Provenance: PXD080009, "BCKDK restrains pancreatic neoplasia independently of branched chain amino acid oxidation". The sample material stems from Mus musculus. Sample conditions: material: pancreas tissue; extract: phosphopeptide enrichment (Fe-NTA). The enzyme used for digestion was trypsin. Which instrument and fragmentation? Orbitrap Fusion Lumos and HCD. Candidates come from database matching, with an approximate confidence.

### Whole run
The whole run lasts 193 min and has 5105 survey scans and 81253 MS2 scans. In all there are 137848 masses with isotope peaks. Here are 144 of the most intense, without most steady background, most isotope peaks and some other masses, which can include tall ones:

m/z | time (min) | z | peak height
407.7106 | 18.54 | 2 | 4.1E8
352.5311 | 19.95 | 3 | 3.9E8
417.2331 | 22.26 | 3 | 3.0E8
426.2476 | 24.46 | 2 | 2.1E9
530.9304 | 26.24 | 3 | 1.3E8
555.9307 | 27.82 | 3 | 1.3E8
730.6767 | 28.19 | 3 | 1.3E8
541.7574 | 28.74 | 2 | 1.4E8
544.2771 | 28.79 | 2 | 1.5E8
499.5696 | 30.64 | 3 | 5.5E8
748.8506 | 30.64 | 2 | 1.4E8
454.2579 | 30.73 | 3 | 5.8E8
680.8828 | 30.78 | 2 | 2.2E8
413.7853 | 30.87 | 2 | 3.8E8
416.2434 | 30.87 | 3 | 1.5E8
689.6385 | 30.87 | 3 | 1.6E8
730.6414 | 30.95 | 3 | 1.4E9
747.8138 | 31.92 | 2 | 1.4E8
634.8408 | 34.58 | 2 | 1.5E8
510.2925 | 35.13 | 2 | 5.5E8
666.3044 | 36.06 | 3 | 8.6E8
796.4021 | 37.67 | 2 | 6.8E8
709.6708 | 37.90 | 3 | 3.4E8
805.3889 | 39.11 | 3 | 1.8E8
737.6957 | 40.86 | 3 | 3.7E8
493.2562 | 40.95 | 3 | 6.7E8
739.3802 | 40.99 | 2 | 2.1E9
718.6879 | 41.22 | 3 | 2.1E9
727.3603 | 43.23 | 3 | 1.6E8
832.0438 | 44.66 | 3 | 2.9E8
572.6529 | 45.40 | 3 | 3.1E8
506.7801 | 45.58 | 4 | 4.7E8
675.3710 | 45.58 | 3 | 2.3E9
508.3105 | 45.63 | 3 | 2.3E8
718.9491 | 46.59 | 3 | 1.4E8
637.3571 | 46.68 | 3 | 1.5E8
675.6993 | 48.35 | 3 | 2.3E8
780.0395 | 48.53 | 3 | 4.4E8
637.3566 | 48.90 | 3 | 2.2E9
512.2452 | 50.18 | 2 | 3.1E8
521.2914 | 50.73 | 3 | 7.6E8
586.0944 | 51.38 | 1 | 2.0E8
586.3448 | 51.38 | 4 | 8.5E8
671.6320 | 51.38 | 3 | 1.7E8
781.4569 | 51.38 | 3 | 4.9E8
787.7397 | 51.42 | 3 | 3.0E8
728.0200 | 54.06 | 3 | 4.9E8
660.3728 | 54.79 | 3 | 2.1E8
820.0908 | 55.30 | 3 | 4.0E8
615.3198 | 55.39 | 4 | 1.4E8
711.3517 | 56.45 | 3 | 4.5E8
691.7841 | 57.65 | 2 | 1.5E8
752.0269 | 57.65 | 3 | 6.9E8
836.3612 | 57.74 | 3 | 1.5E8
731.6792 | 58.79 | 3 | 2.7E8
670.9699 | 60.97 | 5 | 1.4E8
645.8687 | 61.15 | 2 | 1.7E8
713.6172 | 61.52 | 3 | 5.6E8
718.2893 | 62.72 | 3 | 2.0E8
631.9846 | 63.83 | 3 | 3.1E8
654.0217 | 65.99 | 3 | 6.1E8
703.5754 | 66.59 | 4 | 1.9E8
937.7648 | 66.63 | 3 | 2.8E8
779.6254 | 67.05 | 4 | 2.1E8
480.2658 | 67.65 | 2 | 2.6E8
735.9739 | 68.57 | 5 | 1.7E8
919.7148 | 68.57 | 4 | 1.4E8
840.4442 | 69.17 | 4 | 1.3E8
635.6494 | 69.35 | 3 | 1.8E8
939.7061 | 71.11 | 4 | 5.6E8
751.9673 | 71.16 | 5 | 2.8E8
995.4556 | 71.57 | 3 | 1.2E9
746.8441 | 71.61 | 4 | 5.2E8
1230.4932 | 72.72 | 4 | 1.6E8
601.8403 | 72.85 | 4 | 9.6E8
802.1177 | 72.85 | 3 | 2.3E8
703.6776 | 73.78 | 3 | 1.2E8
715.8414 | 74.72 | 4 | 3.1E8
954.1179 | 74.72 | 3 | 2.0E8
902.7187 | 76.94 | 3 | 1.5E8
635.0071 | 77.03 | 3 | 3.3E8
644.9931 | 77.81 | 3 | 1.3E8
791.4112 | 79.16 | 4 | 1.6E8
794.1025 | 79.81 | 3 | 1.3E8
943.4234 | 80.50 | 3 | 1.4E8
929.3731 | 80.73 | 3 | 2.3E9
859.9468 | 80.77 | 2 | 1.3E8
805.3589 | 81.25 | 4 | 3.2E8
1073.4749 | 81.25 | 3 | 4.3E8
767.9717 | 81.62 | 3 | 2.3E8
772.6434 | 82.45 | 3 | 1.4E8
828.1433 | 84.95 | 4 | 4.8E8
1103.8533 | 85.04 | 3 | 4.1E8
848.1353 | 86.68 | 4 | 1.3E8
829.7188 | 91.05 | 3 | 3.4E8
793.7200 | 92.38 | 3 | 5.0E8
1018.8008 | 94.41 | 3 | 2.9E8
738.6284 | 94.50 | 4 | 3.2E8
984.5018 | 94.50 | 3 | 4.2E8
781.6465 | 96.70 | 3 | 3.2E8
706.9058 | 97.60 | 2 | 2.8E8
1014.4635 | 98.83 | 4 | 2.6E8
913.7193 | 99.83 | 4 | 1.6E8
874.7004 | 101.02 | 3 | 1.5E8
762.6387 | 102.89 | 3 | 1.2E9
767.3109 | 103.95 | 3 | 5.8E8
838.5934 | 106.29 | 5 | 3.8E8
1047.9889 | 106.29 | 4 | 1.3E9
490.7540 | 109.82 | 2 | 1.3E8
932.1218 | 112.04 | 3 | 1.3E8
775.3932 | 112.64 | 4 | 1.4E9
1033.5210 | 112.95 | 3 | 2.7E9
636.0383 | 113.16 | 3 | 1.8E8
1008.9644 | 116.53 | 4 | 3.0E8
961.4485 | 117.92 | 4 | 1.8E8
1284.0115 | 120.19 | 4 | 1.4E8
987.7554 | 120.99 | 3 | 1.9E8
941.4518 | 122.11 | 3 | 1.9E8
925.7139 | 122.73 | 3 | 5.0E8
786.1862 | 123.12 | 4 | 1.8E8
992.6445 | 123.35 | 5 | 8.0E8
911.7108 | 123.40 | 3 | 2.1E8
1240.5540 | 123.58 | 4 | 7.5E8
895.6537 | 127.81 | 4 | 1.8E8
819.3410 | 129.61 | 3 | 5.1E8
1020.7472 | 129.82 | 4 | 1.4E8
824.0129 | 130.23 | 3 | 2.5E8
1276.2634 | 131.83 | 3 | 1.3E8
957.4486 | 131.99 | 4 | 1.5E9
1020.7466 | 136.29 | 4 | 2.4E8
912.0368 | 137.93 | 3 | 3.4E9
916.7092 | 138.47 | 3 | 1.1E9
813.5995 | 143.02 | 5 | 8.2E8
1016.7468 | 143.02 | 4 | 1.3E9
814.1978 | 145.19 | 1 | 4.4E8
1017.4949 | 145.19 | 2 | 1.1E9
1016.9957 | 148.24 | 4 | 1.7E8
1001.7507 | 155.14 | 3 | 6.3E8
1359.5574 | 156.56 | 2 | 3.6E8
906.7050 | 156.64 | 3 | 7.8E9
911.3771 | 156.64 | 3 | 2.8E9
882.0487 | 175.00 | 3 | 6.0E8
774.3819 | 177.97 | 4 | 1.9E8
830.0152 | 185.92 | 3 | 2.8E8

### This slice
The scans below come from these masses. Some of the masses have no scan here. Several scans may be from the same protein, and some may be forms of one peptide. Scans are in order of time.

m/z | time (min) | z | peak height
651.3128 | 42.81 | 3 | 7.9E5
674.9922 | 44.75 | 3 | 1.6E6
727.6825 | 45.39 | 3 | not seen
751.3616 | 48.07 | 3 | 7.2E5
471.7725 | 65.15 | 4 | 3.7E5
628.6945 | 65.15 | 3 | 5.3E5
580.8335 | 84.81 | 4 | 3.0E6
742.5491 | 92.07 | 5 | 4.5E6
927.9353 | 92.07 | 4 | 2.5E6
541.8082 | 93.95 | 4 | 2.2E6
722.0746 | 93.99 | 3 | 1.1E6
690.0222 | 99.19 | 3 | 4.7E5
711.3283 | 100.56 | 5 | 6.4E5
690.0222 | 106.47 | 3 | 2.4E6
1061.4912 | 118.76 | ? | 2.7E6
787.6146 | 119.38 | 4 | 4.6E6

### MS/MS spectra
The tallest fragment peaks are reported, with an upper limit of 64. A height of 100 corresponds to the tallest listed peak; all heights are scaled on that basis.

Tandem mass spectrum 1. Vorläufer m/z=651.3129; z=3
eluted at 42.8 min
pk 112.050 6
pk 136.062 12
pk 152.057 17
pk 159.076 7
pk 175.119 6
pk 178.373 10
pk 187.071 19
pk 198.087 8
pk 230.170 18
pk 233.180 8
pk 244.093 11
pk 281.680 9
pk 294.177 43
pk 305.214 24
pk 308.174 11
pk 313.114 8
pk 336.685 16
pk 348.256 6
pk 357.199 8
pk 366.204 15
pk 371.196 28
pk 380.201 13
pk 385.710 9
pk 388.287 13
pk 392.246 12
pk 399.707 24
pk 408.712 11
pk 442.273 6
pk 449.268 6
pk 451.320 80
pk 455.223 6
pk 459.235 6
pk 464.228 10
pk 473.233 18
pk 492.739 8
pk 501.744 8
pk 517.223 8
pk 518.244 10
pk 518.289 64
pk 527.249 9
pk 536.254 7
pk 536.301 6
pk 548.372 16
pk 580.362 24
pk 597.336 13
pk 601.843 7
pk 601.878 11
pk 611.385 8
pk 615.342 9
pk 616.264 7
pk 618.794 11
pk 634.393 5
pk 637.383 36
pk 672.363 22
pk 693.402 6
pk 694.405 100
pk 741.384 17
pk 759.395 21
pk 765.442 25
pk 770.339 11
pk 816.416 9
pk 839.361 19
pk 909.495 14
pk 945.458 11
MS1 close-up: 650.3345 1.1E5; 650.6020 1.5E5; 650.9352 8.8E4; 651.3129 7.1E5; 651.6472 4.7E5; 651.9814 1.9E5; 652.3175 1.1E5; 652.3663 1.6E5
Assigned peaks: 451.320 (y1), 580.362 (y2), 637.383 (y3), 694.405 (y4), 765.442 (y5), 909.495 (y7), 392.246 (b1), 449.268 (b2), 616.264 (b3), 770.339 (b5), 281.680 (y2-H2O^2), 518.289 (b3-H3PO4), 615.342 (b4-H3PO4), 672.363 (b5-H3PO4), 759.395 (b6-H3PO4), 839.361 (b6-H2O), 816.416 (b7-H3PO4), 945.458 (b8-H3PO4), 159.076 (internal SA), 187.071 (internal GE), 244.093 (internal GEG), 305.214 (tag ion)
Peptide: (tmtpro)-SGS(ph)PGSGEGSAGGEK(tmtpro)
Conf.: secure
Source protein: Transcription intermediary factor 1-beta (Trim28, Q62318)

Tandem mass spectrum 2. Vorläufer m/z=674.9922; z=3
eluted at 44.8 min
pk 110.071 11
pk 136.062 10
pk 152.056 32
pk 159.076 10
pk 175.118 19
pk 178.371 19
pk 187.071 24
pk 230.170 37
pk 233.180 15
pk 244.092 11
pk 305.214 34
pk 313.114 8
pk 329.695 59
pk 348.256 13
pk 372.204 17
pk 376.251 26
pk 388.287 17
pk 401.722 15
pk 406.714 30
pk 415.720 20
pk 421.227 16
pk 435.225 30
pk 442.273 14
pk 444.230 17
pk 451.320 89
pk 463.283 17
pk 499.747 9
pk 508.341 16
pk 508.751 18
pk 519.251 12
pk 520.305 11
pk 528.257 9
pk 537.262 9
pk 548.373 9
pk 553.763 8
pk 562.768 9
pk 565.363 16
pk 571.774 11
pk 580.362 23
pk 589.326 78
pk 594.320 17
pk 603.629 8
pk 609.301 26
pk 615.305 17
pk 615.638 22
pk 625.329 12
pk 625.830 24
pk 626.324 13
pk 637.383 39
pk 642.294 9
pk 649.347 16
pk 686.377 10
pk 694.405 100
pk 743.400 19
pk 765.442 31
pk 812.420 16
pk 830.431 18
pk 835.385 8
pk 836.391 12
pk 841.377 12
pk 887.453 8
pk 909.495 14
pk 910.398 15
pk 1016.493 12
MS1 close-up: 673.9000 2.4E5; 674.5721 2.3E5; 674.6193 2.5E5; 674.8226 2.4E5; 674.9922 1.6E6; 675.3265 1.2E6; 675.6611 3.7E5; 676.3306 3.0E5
Compared with scan 1, the neutral mass is about 71.04 Da heavier. Shared peaks include scan 1's y1, y2, y3, y4, y5 and y7. Shifted by that mass: that scan's b1 to 463.283 (b2 here), b2 to 520.305 (b3 here), b5 to 841.377 (b6 here).
Assigned peaks: 451.320 (y1), 580.362 (y2), 637.383 (y3), 694.405 (y4), 765.442 (y5), 909.495 (y7), 376.251 (b1), 463.283 (b2), 520.305 (b3), 841.377 (b6), 589.326 (b4-H3PO4), 686.377 (b5-H3PO4), 743.400 (b6-H3PO4), 830.431 (b7-H3PO4), 910.398 (b7-H2O), 887.453 (b8-H3PO4), 1016.493 (b9-H3PO4), 348.256 (a1), 159.076 (internal SA), 187.071 (internal GE), 244.092 (internal GEG), 305.214 (tag ion)
Peptide: (tmtpro)-ASGS(ph)PGSGEGSAGGEK(tmtpro)
Conf.: secure
Source protein: Transcription intermediary factor 1-beta (Trim28, Q62318)

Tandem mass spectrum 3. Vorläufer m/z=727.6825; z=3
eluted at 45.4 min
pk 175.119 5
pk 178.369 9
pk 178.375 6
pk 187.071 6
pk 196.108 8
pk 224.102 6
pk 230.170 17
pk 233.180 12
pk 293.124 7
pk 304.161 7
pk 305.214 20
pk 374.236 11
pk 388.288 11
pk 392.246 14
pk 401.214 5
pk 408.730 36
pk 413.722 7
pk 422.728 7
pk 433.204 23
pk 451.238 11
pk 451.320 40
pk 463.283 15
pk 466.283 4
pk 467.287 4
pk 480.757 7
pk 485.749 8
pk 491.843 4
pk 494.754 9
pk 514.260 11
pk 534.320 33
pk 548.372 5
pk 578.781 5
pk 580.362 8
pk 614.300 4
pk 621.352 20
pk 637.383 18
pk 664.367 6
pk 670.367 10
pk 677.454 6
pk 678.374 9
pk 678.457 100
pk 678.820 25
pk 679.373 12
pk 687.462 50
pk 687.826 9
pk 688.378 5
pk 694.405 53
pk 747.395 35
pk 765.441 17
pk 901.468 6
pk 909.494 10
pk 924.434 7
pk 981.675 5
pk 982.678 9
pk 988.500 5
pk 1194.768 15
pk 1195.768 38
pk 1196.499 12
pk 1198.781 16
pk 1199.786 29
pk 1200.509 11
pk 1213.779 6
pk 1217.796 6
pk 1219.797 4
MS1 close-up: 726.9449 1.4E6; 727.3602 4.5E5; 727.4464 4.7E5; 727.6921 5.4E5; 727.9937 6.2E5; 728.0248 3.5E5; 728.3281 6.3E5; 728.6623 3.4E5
Against scan 2, the neutral mass is about 158.07 Da heavier. Shared peaks include scan 2's y1, y2, y3, y4, y5 and y7. Shifted by that mass: scan 2's b1 to 534.320 (b3 here), b2 to 621.352 (b4 here), b3 to 678.374 (b5 here).
Assigned peaks: 451.320 (y1), 580.362 (y2), 637.383 (y3), 694.405 (y4), 765.441 (y5), 909.494 (y7), 392.246 (b1), 463.283 (b2), 534.320 (b3), 621.352 (b4), 678.374 (b5), 747.395 (b6-H3PO4), 901.468 (b8-H3PO4), 988.500 (b9-H3PO4), 305.214 (tag ion)
Peptide: (tmtpro)-SAASGS(ph)PGSGEGSAGGEK(tmtpro)
Conf.: secure
Source protein: Transcription intermediary factor 1-beta (Trim28, Q62318)

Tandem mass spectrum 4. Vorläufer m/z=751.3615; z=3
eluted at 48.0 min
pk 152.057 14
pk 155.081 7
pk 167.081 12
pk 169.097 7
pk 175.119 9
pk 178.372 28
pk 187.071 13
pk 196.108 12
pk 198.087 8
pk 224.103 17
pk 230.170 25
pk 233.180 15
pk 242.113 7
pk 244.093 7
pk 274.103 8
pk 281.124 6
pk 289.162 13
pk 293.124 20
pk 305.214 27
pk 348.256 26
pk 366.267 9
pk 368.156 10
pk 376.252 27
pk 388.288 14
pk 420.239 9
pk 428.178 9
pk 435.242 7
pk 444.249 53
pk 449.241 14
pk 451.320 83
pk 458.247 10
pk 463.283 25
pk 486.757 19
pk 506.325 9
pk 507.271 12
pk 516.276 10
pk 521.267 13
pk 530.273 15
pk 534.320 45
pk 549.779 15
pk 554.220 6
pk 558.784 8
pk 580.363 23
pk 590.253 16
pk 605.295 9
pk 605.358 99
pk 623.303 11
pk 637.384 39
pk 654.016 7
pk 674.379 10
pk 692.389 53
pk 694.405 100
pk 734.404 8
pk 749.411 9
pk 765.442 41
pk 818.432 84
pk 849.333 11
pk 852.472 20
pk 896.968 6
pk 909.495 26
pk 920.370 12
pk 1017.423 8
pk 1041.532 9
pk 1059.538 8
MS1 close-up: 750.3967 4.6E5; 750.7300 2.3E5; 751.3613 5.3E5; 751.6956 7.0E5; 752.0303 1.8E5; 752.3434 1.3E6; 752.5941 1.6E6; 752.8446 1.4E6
Compared with scan 3, this peptide measures about 71.04 Da heavier. Recurring here: that scan's y1, y2, y3, y4, y5 and y7. Shifted by that mass: scan 3's b1 to 463.283 (b2 here), b2 to 534.320 (b3 here), b3 to 605.358 (b4 here), b4 to 692.389 (b5 here), b5 to 749.411 (b6 here).
Assigned peaks: 451.320 (y1), 580.363 (y2), 637.384 (y3), 694.405 (y4), 765.442 (y5), 852.472 (y6), 909.495 (y7), 376.252 (b1), 463.283 (b2), 534.320 (b3), 605.358 (b4), 692.389 (b5), 749.411 (b6), 674.379 (b5-H2O), 818.432 (b7-H3PO4), 1059.538 (b10-H3PO4), 348.256 (a1), 506.325 (a3), 155.081 (internal PG), 187.071 (internal GE), 224.103 (internal PGS-H2O), 242.113 (internal PGS), 244.093 (internal GEG), 274.103 (internal SGE), 428.178 (internal PGSGE), 305.214 (tag ion)
Peptide: (tmtpro)-ASAASGS(ph)PGSGEGSAGGEK(tmtpro)
Conf.: secure
Source protein: Transcription intermediary factor 1-beta (Trim28, Q62318)

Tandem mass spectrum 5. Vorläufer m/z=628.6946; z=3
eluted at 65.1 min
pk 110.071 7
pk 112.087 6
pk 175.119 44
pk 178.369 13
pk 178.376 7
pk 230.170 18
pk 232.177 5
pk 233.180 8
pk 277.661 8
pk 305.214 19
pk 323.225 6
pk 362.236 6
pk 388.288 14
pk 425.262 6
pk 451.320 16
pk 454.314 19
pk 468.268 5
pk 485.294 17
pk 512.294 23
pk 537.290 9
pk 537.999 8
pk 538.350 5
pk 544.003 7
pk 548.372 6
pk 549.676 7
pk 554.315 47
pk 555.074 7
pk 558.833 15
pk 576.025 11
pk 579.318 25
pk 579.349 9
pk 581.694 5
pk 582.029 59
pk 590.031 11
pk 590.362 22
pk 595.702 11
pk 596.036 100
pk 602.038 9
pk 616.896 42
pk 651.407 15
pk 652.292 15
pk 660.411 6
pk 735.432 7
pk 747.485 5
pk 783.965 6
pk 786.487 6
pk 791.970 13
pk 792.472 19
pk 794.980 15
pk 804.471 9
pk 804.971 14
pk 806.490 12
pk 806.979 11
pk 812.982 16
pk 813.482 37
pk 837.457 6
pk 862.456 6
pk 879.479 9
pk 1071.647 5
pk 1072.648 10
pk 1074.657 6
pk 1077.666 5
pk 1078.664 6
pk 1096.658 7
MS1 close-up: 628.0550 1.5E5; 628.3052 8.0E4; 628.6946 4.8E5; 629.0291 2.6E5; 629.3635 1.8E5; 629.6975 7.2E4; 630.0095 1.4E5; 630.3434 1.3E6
Assigned peaks: 175.119 (y1), 485.294 (y4), 652.292 (y5), 362.236 (b1), 454.314 (b3^2), 616.896 (b6^2), 468.268 (y4-NH3), 554.315 (y5-H3PO4), 277.661 (y5-H3PO4^2), 879.479 (y8-H3PO4), 651.407 (b7-H3PO4^2), 806.490 (b10-H3PO4^2), 596.036 (precursor-H3PO4^3), 112.087 (immonium R-NH3), 305.214 (tag ion)
Peptide: (tmtpro)-GLK(tmtpro)PLDS(ph)PGRR
Conf.: secure
Source protein: Thyroid hormone receptor interactor 11 (Trip11, B2RY51)

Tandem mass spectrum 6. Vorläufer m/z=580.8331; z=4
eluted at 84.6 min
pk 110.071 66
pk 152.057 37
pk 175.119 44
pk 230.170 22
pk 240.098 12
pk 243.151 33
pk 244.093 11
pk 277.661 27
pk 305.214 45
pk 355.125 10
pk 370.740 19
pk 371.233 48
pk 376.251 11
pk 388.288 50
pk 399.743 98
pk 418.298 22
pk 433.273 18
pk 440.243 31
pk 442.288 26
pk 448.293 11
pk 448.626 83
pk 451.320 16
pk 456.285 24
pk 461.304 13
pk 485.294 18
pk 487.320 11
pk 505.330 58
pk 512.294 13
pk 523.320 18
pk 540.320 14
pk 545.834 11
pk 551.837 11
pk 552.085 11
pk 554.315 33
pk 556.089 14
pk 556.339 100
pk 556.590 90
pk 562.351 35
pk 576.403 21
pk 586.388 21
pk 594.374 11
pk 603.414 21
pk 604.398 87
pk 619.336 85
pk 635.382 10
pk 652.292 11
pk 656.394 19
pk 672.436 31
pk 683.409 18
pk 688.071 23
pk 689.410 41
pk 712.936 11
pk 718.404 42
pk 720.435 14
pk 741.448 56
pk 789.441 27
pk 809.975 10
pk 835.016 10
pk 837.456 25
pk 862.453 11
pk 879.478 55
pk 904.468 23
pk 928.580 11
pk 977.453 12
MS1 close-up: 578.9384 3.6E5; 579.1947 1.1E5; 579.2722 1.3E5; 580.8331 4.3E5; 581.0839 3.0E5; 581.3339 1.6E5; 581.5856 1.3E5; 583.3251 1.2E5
Compared with scan 5, the neutral mass is about 436.24 Da heavier. Recurring here: that scan's y1, y4 and y5. Moved by the same mass, divided by the ion's charge: scan 5's b3^2 to 672.436 (b7^2 here), b6^2 to 835.016 (b10^2 here).
Assigned peaks: 175.119 (y1), 485.294 (y4), 243.151 (y4^2), 652.292 (y5), 977.453 (y8), 418.298 (b1), 505.330 (b2), 604.398 (b3), 371.233 (b4^2), 399.743 (b5^2), 456.285 (b6^2), 672.436 (b7^2), 448.626 (b7^3), 835.016 (b10^2), 554.315 (y5-H3PO4), 277.661 (y5-H3PO4^2), 879.478 (y8-H3PO4), 440.243 (y8-H3PO4^2), 656.394 (y9-H3PO4^2), 712.936 (y10-H3PO4^2), 809.975 (y12-H3PO4^2), 487.320 (b2-H2O), 586.388 (b3-H2O), 576.403 (a3), 556.339 (precursor-H3PO4^4), 603.414 (internal GLK(tmtpro)), 110.071 (immonium H), 305.214 (tag ion), 556.590 (precursor-H3PO4^4 iso1)
Peptide: (tmtpro)-LSVHGLK(tmtpro)PLDS(ph)PGRR
Conf.: secure
Source protein: Thyroid hormone receptor interactor 11 (Trip11, B2RY51)

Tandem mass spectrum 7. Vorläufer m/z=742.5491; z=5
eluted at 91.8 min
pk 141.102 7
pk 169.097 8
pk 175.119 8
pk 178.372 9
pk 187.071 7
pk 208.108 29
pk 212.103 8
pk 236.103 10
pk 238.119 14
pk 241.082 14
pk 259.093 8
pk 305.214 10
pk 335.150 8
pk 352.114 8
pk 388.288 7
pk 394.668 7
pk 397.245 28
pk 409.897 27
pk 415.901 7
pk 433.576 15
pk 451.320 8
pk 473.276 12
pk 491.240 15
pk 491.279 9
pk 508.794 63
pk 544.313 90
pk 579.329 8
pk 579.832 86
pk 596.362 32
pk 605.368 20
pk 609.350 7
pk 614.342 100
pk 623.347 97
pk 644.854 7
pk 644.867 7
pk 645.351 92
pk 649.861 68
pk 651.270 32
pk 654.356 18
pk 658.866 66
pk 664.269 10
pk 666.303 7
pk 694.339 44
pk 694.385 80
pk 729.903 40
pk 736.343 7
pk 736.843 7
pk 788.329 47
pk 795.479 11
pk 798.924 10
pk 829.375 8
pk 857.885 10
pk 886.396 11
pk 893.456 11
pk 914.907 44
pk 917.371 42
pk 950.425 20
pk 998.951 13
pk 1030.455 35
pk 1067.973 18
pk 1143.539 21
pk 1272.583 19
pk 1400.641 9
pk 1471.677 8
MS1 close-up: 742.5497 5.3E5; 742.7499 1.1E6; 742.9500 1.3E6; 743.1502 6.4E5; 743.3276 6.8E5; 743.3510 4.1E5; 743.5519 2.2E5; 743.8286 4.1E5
Assigned peaks: 175.119 (y1), 335.150 (y2), 491.240 (y4), 651.270 (y5), 788.329 (y6), 394.668 (y6^2), 917.371 (y7), 1030.455 (y8), 1143.539 (y9), 1272.583 (y10), 1400.641 (y11), 1471.677 (y12), 736.343 (y12^2), 829.375 (y14^2), 857.885 (y15^2), 886.396 (y16^2), 914.907 (y17^2), 950.425 (y18^2), 998.951 (y19^2), 666.303 (y19^3), 473.276 (b7^2), 508.794 (b8^2), 544.313 (b9^2), 579.832 (b10^2), 623.347 (b11^2), 658.866 (b12^2), 694.385 (b13^2), 729.903 (b14^2), 614.342 (b11-H2O^2), 649.861 (b12-H2O^2), 141.102 (internal PA-CO), 169.097 (internal PA), 187.071 (internal GE), 305.214 (tag ion), 736.843 (y12^2 iso1)
Peptide: (tmtpro)-RPAASSAAAASAAASS(ph)PAGGGGEAQELLEHC(cam)GVC(cam)R
Conf.: probable
Not ruled out: (tmtpro)-RPAASSAAAASAAAS(ph)SPAGGGGEAQELLEHC(cam)GVC(cam)R [outside chance]
Source protein: Transcription intermediary factor 1-beta (Trim28, Q62318)

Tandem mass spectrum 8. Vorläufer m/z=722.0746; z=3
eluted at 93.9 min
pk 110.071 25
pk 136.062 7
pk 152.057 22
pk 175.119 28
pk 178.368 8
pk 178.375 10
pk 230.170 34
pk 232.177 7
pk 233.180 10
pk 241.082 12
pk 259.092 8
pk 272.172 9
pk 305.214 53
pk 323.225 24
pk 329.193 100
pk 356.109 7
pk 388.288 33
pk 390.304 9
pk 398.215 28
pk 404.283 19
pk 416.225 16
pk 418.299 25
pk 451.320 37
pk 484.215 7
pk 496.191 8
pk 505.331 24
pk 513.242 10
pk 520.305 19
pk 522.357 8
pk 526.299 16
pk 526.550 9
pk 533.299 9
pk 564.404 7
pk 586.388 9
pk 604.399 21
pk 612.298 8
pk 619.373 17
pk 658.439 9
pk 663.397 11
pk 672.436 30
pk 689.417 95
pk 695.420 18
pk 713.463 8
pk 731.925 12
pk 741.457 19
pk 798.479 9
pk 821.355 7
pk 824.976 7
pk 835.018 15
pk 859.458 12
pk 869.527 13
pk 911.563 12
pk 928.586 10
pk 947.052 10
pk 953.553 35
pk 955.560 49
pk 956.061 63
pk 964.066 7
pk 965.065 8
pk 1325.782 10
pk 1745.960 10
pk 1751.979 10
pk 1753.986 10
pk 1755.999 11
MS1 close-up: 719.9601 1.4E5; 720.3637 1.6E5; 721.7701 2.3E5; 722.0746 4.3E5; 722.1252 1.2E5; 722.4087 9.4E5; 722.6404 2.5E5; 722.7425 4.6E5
Relative to scan 6, this peptide measures about 156.10 Da lighter. The peaks in common include scan 6's b1, b2, b3, b7^2, b10^2 and y1. Shifted by that mass: that scan's y4 to 329.193 (y3 here), y5 to 496.191 (y4 here), y8 to 821.355 (y7 here).
Assigned peaks: 175.119 (y1), 329.193 (y3), 496.191 (y4), 821.355 (y7), 418.299 (b1), 505.331 (b2), 604.399 (b3), 741.457 (b4), 798.479 (b5), 911.563 (b6), 672.436 (b7^2), 835.018 (b10^2), 398.215 (y4-H3PO4), 513.242 (y5-H3PO4), 1325.782 (y10-H3PO4), 663.397 (y10-H3PO4^2), 731.925 (y11-H3PO4^2), 824.976 (y13-H3PO4^2), 586.388 (b3-H2O), 869.527 (b11-H3PO4^2), 390.304 (a1), 713.463 (a4), 689.417 (precursor-H3PO4^3), 110.071 (immonium H), 305.214 (tag ion)
Peptide: (tmtpro)-LSVHGLK(tmtpro)PLDS(ph)PGR
Conf.: secure
Source protein: Thyroid hormone receptor interactor 11 (Trip11, B2RY51)

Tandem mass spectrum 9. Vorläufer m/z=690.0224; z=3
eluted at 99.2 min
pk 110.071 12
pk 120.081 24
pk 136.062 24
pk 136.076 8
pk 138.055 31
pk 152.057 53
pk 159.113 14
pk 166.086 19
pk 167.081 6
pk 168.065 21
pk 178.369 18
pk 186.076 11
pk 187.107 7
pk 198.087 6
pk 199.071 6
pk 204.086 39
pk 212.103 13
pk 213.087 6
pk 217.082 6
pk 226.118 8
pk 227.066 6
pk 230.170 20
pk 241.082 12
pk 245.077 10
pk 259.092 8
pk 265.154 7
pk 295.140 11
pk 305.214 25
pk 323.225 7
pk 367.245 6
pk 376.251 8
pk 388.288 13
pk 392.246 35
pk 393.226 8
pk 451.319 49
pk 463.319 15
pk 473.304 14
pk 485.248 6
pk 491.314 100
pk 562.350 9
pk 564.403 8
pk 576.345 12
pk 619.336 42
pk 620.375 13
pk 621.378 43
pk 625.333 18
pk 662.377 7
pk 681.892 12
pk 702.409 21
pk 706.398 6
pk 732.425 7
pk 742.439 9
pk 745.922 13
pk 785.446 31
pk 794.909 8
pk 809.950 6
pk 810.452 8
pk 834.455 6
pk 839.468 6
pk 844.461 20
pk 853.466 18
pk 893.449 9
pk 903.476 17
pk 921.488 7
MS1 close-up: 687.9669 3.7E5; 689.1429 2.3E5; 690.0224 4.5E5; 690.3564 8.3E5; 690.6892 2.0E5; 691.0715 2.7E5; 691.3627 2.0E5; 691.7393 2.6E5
Assigned peaks: 166.086 (y1), 265.154 (y2), 392.246 (b1), 491.314 (b2), 702.409 (b4), 625.333 (b8^2), 794.909 (b11^2), 473.304 (b2-H2O), 785.446 (b5-H3PO4), 576.345 (b8-H3PO4^2), 681.892 (b10-H3PO4^2), 745.922 (b11-H3PO4^2), 809.950 (b12-H3PO4^2), 853.466 (b13-H3PO4^2), 893.449 (b13-H2O^2), 463.319 (a2), 367.245 (internal PLR), 706.398 (internal PLRPNQ), 120.081 (immonium F), 305.214 (tag ion), 810.452 (b12-H3PO4^2 iso1)
Peptide: (tmtpro)-SVPNT(ph)PLRPNQQSVF
Conf.: secure
Source protein: Thyroid hormone receptor interactor 11 (Trip11, B2RY51)

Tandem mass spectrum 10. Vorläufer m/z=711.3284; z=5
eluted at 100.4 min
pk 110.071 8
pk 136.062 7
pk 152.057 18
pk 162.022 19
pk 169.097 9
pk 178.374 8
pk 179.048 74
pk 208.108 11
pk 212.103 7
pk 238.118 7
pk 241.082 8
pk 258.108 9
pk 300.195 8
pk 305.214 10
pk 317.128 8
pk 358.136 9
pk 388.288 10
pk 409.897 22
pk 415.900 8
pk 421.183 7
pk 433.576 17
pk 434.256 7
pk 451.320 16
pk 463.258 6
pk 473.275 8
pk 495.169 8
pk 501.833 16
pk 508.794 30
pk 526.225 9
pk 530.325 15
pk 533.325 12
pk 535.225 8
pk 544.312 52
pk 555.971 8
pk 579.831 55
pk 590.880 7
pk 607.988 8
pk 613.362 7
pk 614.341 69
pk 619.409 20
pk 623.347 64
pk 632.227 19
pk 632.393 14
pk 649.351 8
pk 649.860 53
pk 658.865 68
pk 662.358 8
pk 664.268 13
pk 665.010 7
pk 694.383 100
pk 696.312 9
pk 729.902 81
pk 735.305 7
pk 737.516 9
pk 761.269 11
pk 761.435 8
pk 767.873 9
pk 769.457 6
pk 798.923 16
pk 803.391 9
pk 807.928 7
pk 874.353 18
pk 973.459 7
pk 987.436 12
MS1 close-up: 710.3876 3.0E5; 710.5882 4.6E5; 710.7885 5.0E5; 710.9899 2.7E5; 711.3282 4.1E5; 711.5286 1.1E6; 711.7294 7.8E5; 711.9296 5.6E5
Against scan 7, the neutral mass is about 156.10 Da lighter. Shared peaks include scan 7's b7^2, b8^2, b9^2, b10^2, b11^2, b12^2, b13^2 and b14^2. Moved by the same mass: scan 7's y2 to 179.048 (y1 here), y5 to 495.169 (y4 here), y6 to 632.227 (y5 here), y7 to 761.269 (y6 here), y8 to 874.353 (y7 here).
Assigned peaks: 179.048 (y1), 495.169 (y4), 632.227 (y5), 761.269 (y6), 874.353 (y7), 987.436 (y8), 473.275 (b7^2), 508.794 (b8^2), 544.312 (b9^2), 579.831 (b10^2), 623.347 (b11^2), 658.865 (b12^2), 694.383 (b13^2), 729.902 (b14^2), 317.128 (y3-H2O), 769.457 (b5-H2O), 614.341 (b11-H2O^2), 649.860 (b12-H2O^2), 807.928 (b16-H3PO4^2), 169.097 (internal PA), 258.108 (internal QE), 110.071 (immonium H), 305.214 (tag ion)
Peptide: (tmtpro)-RPAASSAAAASAAASS(ph)PAGGGGEAQELLEHC(cam)GVC(cam)
Conf.: favoured
Not ruled out: (tmtpro)-RPAASSAAAASAAAS(ph)SPAGGGGEAQELLEHC(cam)GVC(cam) [outside chance]
Source protein: Transcription intermediary factor 1-beta (Trim28, Q62318)

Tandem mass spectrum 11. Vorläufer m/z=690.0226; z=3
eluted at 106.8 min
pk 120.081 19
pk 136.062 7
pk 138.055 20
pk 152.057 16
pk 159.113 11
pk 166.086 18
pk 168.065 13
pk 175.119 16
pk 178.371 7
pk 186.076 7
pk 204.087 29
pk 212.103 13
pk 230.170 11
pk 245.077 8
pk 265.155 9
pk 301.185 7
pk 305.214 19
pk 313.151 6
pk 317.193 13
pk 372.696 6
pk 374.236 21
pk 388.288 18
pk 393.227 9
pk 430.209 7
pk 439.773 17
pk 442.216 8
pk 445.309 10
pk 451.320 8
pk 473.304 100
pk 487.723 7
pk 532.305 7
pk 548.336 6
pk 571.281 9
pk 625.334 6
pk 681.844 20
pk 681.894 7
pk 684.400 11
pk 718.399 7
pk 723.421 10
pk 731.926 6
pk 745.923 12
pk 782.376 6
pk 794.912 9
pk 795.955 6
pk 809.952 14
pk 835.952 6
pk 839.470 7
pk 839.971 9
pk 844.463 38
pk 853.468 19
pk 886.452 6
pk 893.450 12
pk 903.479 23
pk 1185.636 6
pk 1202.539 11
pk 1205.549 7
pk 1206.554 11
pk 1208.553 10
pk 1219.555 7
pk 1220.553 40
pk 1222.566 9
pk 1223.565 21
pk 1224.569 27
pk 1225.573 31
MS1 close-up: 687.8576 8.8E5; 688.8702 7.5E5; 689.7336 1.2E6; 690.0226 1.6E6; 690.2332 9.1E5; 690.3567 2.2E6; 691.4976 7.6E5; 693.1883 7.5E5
Same precursor as scan 9, but 8 min later. A modification may sit on another residue here, which would move the fragments between the two sites. Recurring here: that scan's b8^2, b11^2, y1 and y2.
Assigned peaks: 166.086 (y1), 265.155 (y2), 1185.636 (y10), 571.281 (b2), 782.376 (b4), 625.334 (b8^2), 794.912 (b11^2), 473.304 (b2-H3PO4), 684.400 (b4-H3PO4), 681.894 (b10-H3PO4^2), 745.923 (b11-H3PO4^2), 809.952 (b12-H3PO4^2), 853.468 (b13-H3PO4^2), 893.450 (b13-H2O^2), 313.151 (internal PNT), 120.081 (immonium F), 305.214 (tag ion)
Peptide: (tmtpro)-S(ph)VPNTPLRPNQQSVF
Conf.: secure
Source protein: Thyroid hormone receptor interactor 11 (Trip11, B2RY51)

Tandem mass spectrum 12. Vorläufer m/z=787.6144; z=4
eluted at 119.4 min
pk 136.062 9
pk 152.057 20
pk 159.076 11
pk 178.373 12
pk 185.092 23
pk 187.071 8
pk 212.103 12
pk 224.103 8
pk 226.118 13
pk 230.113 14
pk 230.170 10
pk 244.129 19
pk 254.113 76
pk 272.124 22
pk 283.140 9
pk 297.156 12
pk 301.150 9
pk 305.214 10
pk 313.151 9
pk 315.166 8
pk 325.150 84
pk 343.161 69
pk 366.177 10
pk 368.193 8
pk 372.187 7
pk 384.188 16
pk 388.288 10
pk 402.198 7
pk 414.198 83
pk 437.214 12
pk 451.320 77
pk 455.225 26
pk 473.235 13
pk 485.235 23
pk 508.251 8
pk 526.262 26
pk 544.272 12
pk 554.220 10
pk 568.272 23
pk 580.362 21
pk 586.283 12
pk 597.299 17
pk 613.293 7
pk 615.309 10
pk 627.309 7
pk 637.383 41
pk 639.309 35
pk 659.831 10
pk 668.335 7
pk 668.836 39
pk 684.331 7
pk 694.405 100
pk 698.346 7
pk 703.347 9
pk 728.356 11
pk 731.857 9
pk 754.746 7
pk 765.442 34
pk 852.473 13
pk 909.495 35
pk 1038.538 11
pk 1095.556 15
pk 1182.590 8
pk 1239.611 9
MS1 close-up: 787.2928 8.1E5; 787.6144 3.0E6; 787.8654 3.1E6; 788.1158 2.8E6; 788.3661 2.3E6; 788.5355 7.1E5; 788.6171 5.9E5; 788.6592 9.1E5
Relative to scan 4, the neutral mass is about 895.37 Da heavier. The peaks in common include that scan's y1, y2, y3, y4, y5, y6 and y7.
Assigned peaks: 451.320 (y1), 580.362 (y2), 637.383 (y3), 694.405 (y4), 765.442 (y5), 852.473 (y6), 909.495 (y7), 1038.538 (y8), 1095.556 (y9), 1182.590 (y10), 1239.611 (y11), 668.836 (y12^2), 185.092 (b2), 272.124 (b3), 343.161 (b4), 414.198 (b5), 485.235 (b6), 586.283 (b7), 728.356 (b9), 659.831 (y12-H2O^2), 703.347 (y13-H3PO4^2), 731.857 (y14-H3PO4^2), 254.113 (b3-H2O), 325.150 (b4-H2O), 568.272 (b7-H2O), 639.309 (b8-H2O), 244.129 (a3), 315.166 (a4), 159.076 (internal AS), 187.071 (internal GE), 212.103 (internal ASA-H2O), 230.113 (internal ASA), 301.150 (internal ASAA), 305.214 (tag ion)
Peptide: (ac)-AASAAATAAASAATAASAASGS(ph)PGSGEGSAGGEK(tmtpro)
Conf.: favoured
Not ruled out: (ac)-AASAAATAAAS(ph)AATAASAASGSPGSGEGSAGGEK(tmtpro) [outside chance]
Source protein: Transcription intermediary factor 1-beta (Trim28, Q62318)

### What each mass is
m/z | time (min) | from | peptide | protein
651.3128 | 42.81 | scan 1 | (tmtpro)-SGS(ph)PGSGEGSAGGEK(tmtpro) | Trim28
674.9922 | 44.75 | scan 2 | (tmtpro)-ASGS(ph)PGSGEGSAGGEK(tmtpro) | Trim28
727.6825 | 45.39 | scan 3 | (tmtpro)-SAASGS(ph)PGSGEGSAGGEK(tmtpro) | Trim28
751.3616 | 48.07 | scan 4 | (tmtpro)-ASAASGS(ph)PGSGEGSAGGEK(tmtpro) | Trim28
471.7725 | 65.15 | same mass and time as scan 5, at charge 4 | (tmtpro)-GLK(tmtpro)PLDS(ph)PGRR | Trip11
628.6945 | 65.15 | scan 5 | (tmtpro)-GLK(tmtpro)PLDS(ph)PGRR | Trip11
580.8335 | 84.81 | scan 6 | (tmtpro)-LSVHGLK(tmtpro)PLDS(ph)PGRR | Trip11
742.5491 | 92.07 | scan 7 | (tmtpro)-RPAASSAAAASAAASS(ph)PAGGGGEAQELLEHC(cam)GVC(cam)R (site uncertain) | Trim28
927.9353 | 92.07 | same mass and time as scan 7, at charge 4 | (tmtpro)-RPAASSAAAASAAASS(ph)PAGGGGEAQELLEHC(cam)GVC(cam)R (site uncertain) | Trim28
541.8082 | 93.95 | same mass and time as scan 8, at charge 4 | (tmtpro)-LSVHGLK(tmtpro)PLDS(ph)PGR | Trip11
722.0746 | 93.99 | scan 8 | (tmtpro)-LSVHGLK(tmtpro)PLDS(ph)PGR | Trip11
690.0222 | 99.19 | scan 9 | (tmtpro)-SVPNT(ph)PLRPNQQSVF | Trip11
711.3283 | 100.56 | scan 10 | (tmtpro)-RPAASSAAAASAAASS(ph)PAGGGGEAQELLEHC(cam)GVC(cam) (site uncertain) | Trim28
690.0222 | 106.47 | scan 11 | (tmtpro)-S(ph)VPNTPLRPNQQSVF | Trip11
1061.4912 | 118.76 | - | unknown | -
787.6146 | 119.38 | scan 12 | (ac)-AASAAATAAASAATAASAASGS(ph)PGSGEGSAGGEK(tmtpro) (site uncertain) | Trim28

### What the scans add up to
- Scans 1, 2, 3, 4, 7, 10 and 12: 7 peptides of Transcription intermediary factor 1-beta (Trim28, Q62318). These scans cover residues 2-70 of its 834 residues.
- Scans 5, 6, 8, 9 and 11: 4 peptides of Thyroid hormone receptor interactor 11 (Trip11, B2RY51). These scans cover residues 1839-1853 and 1878-1892 of its 1976 residues.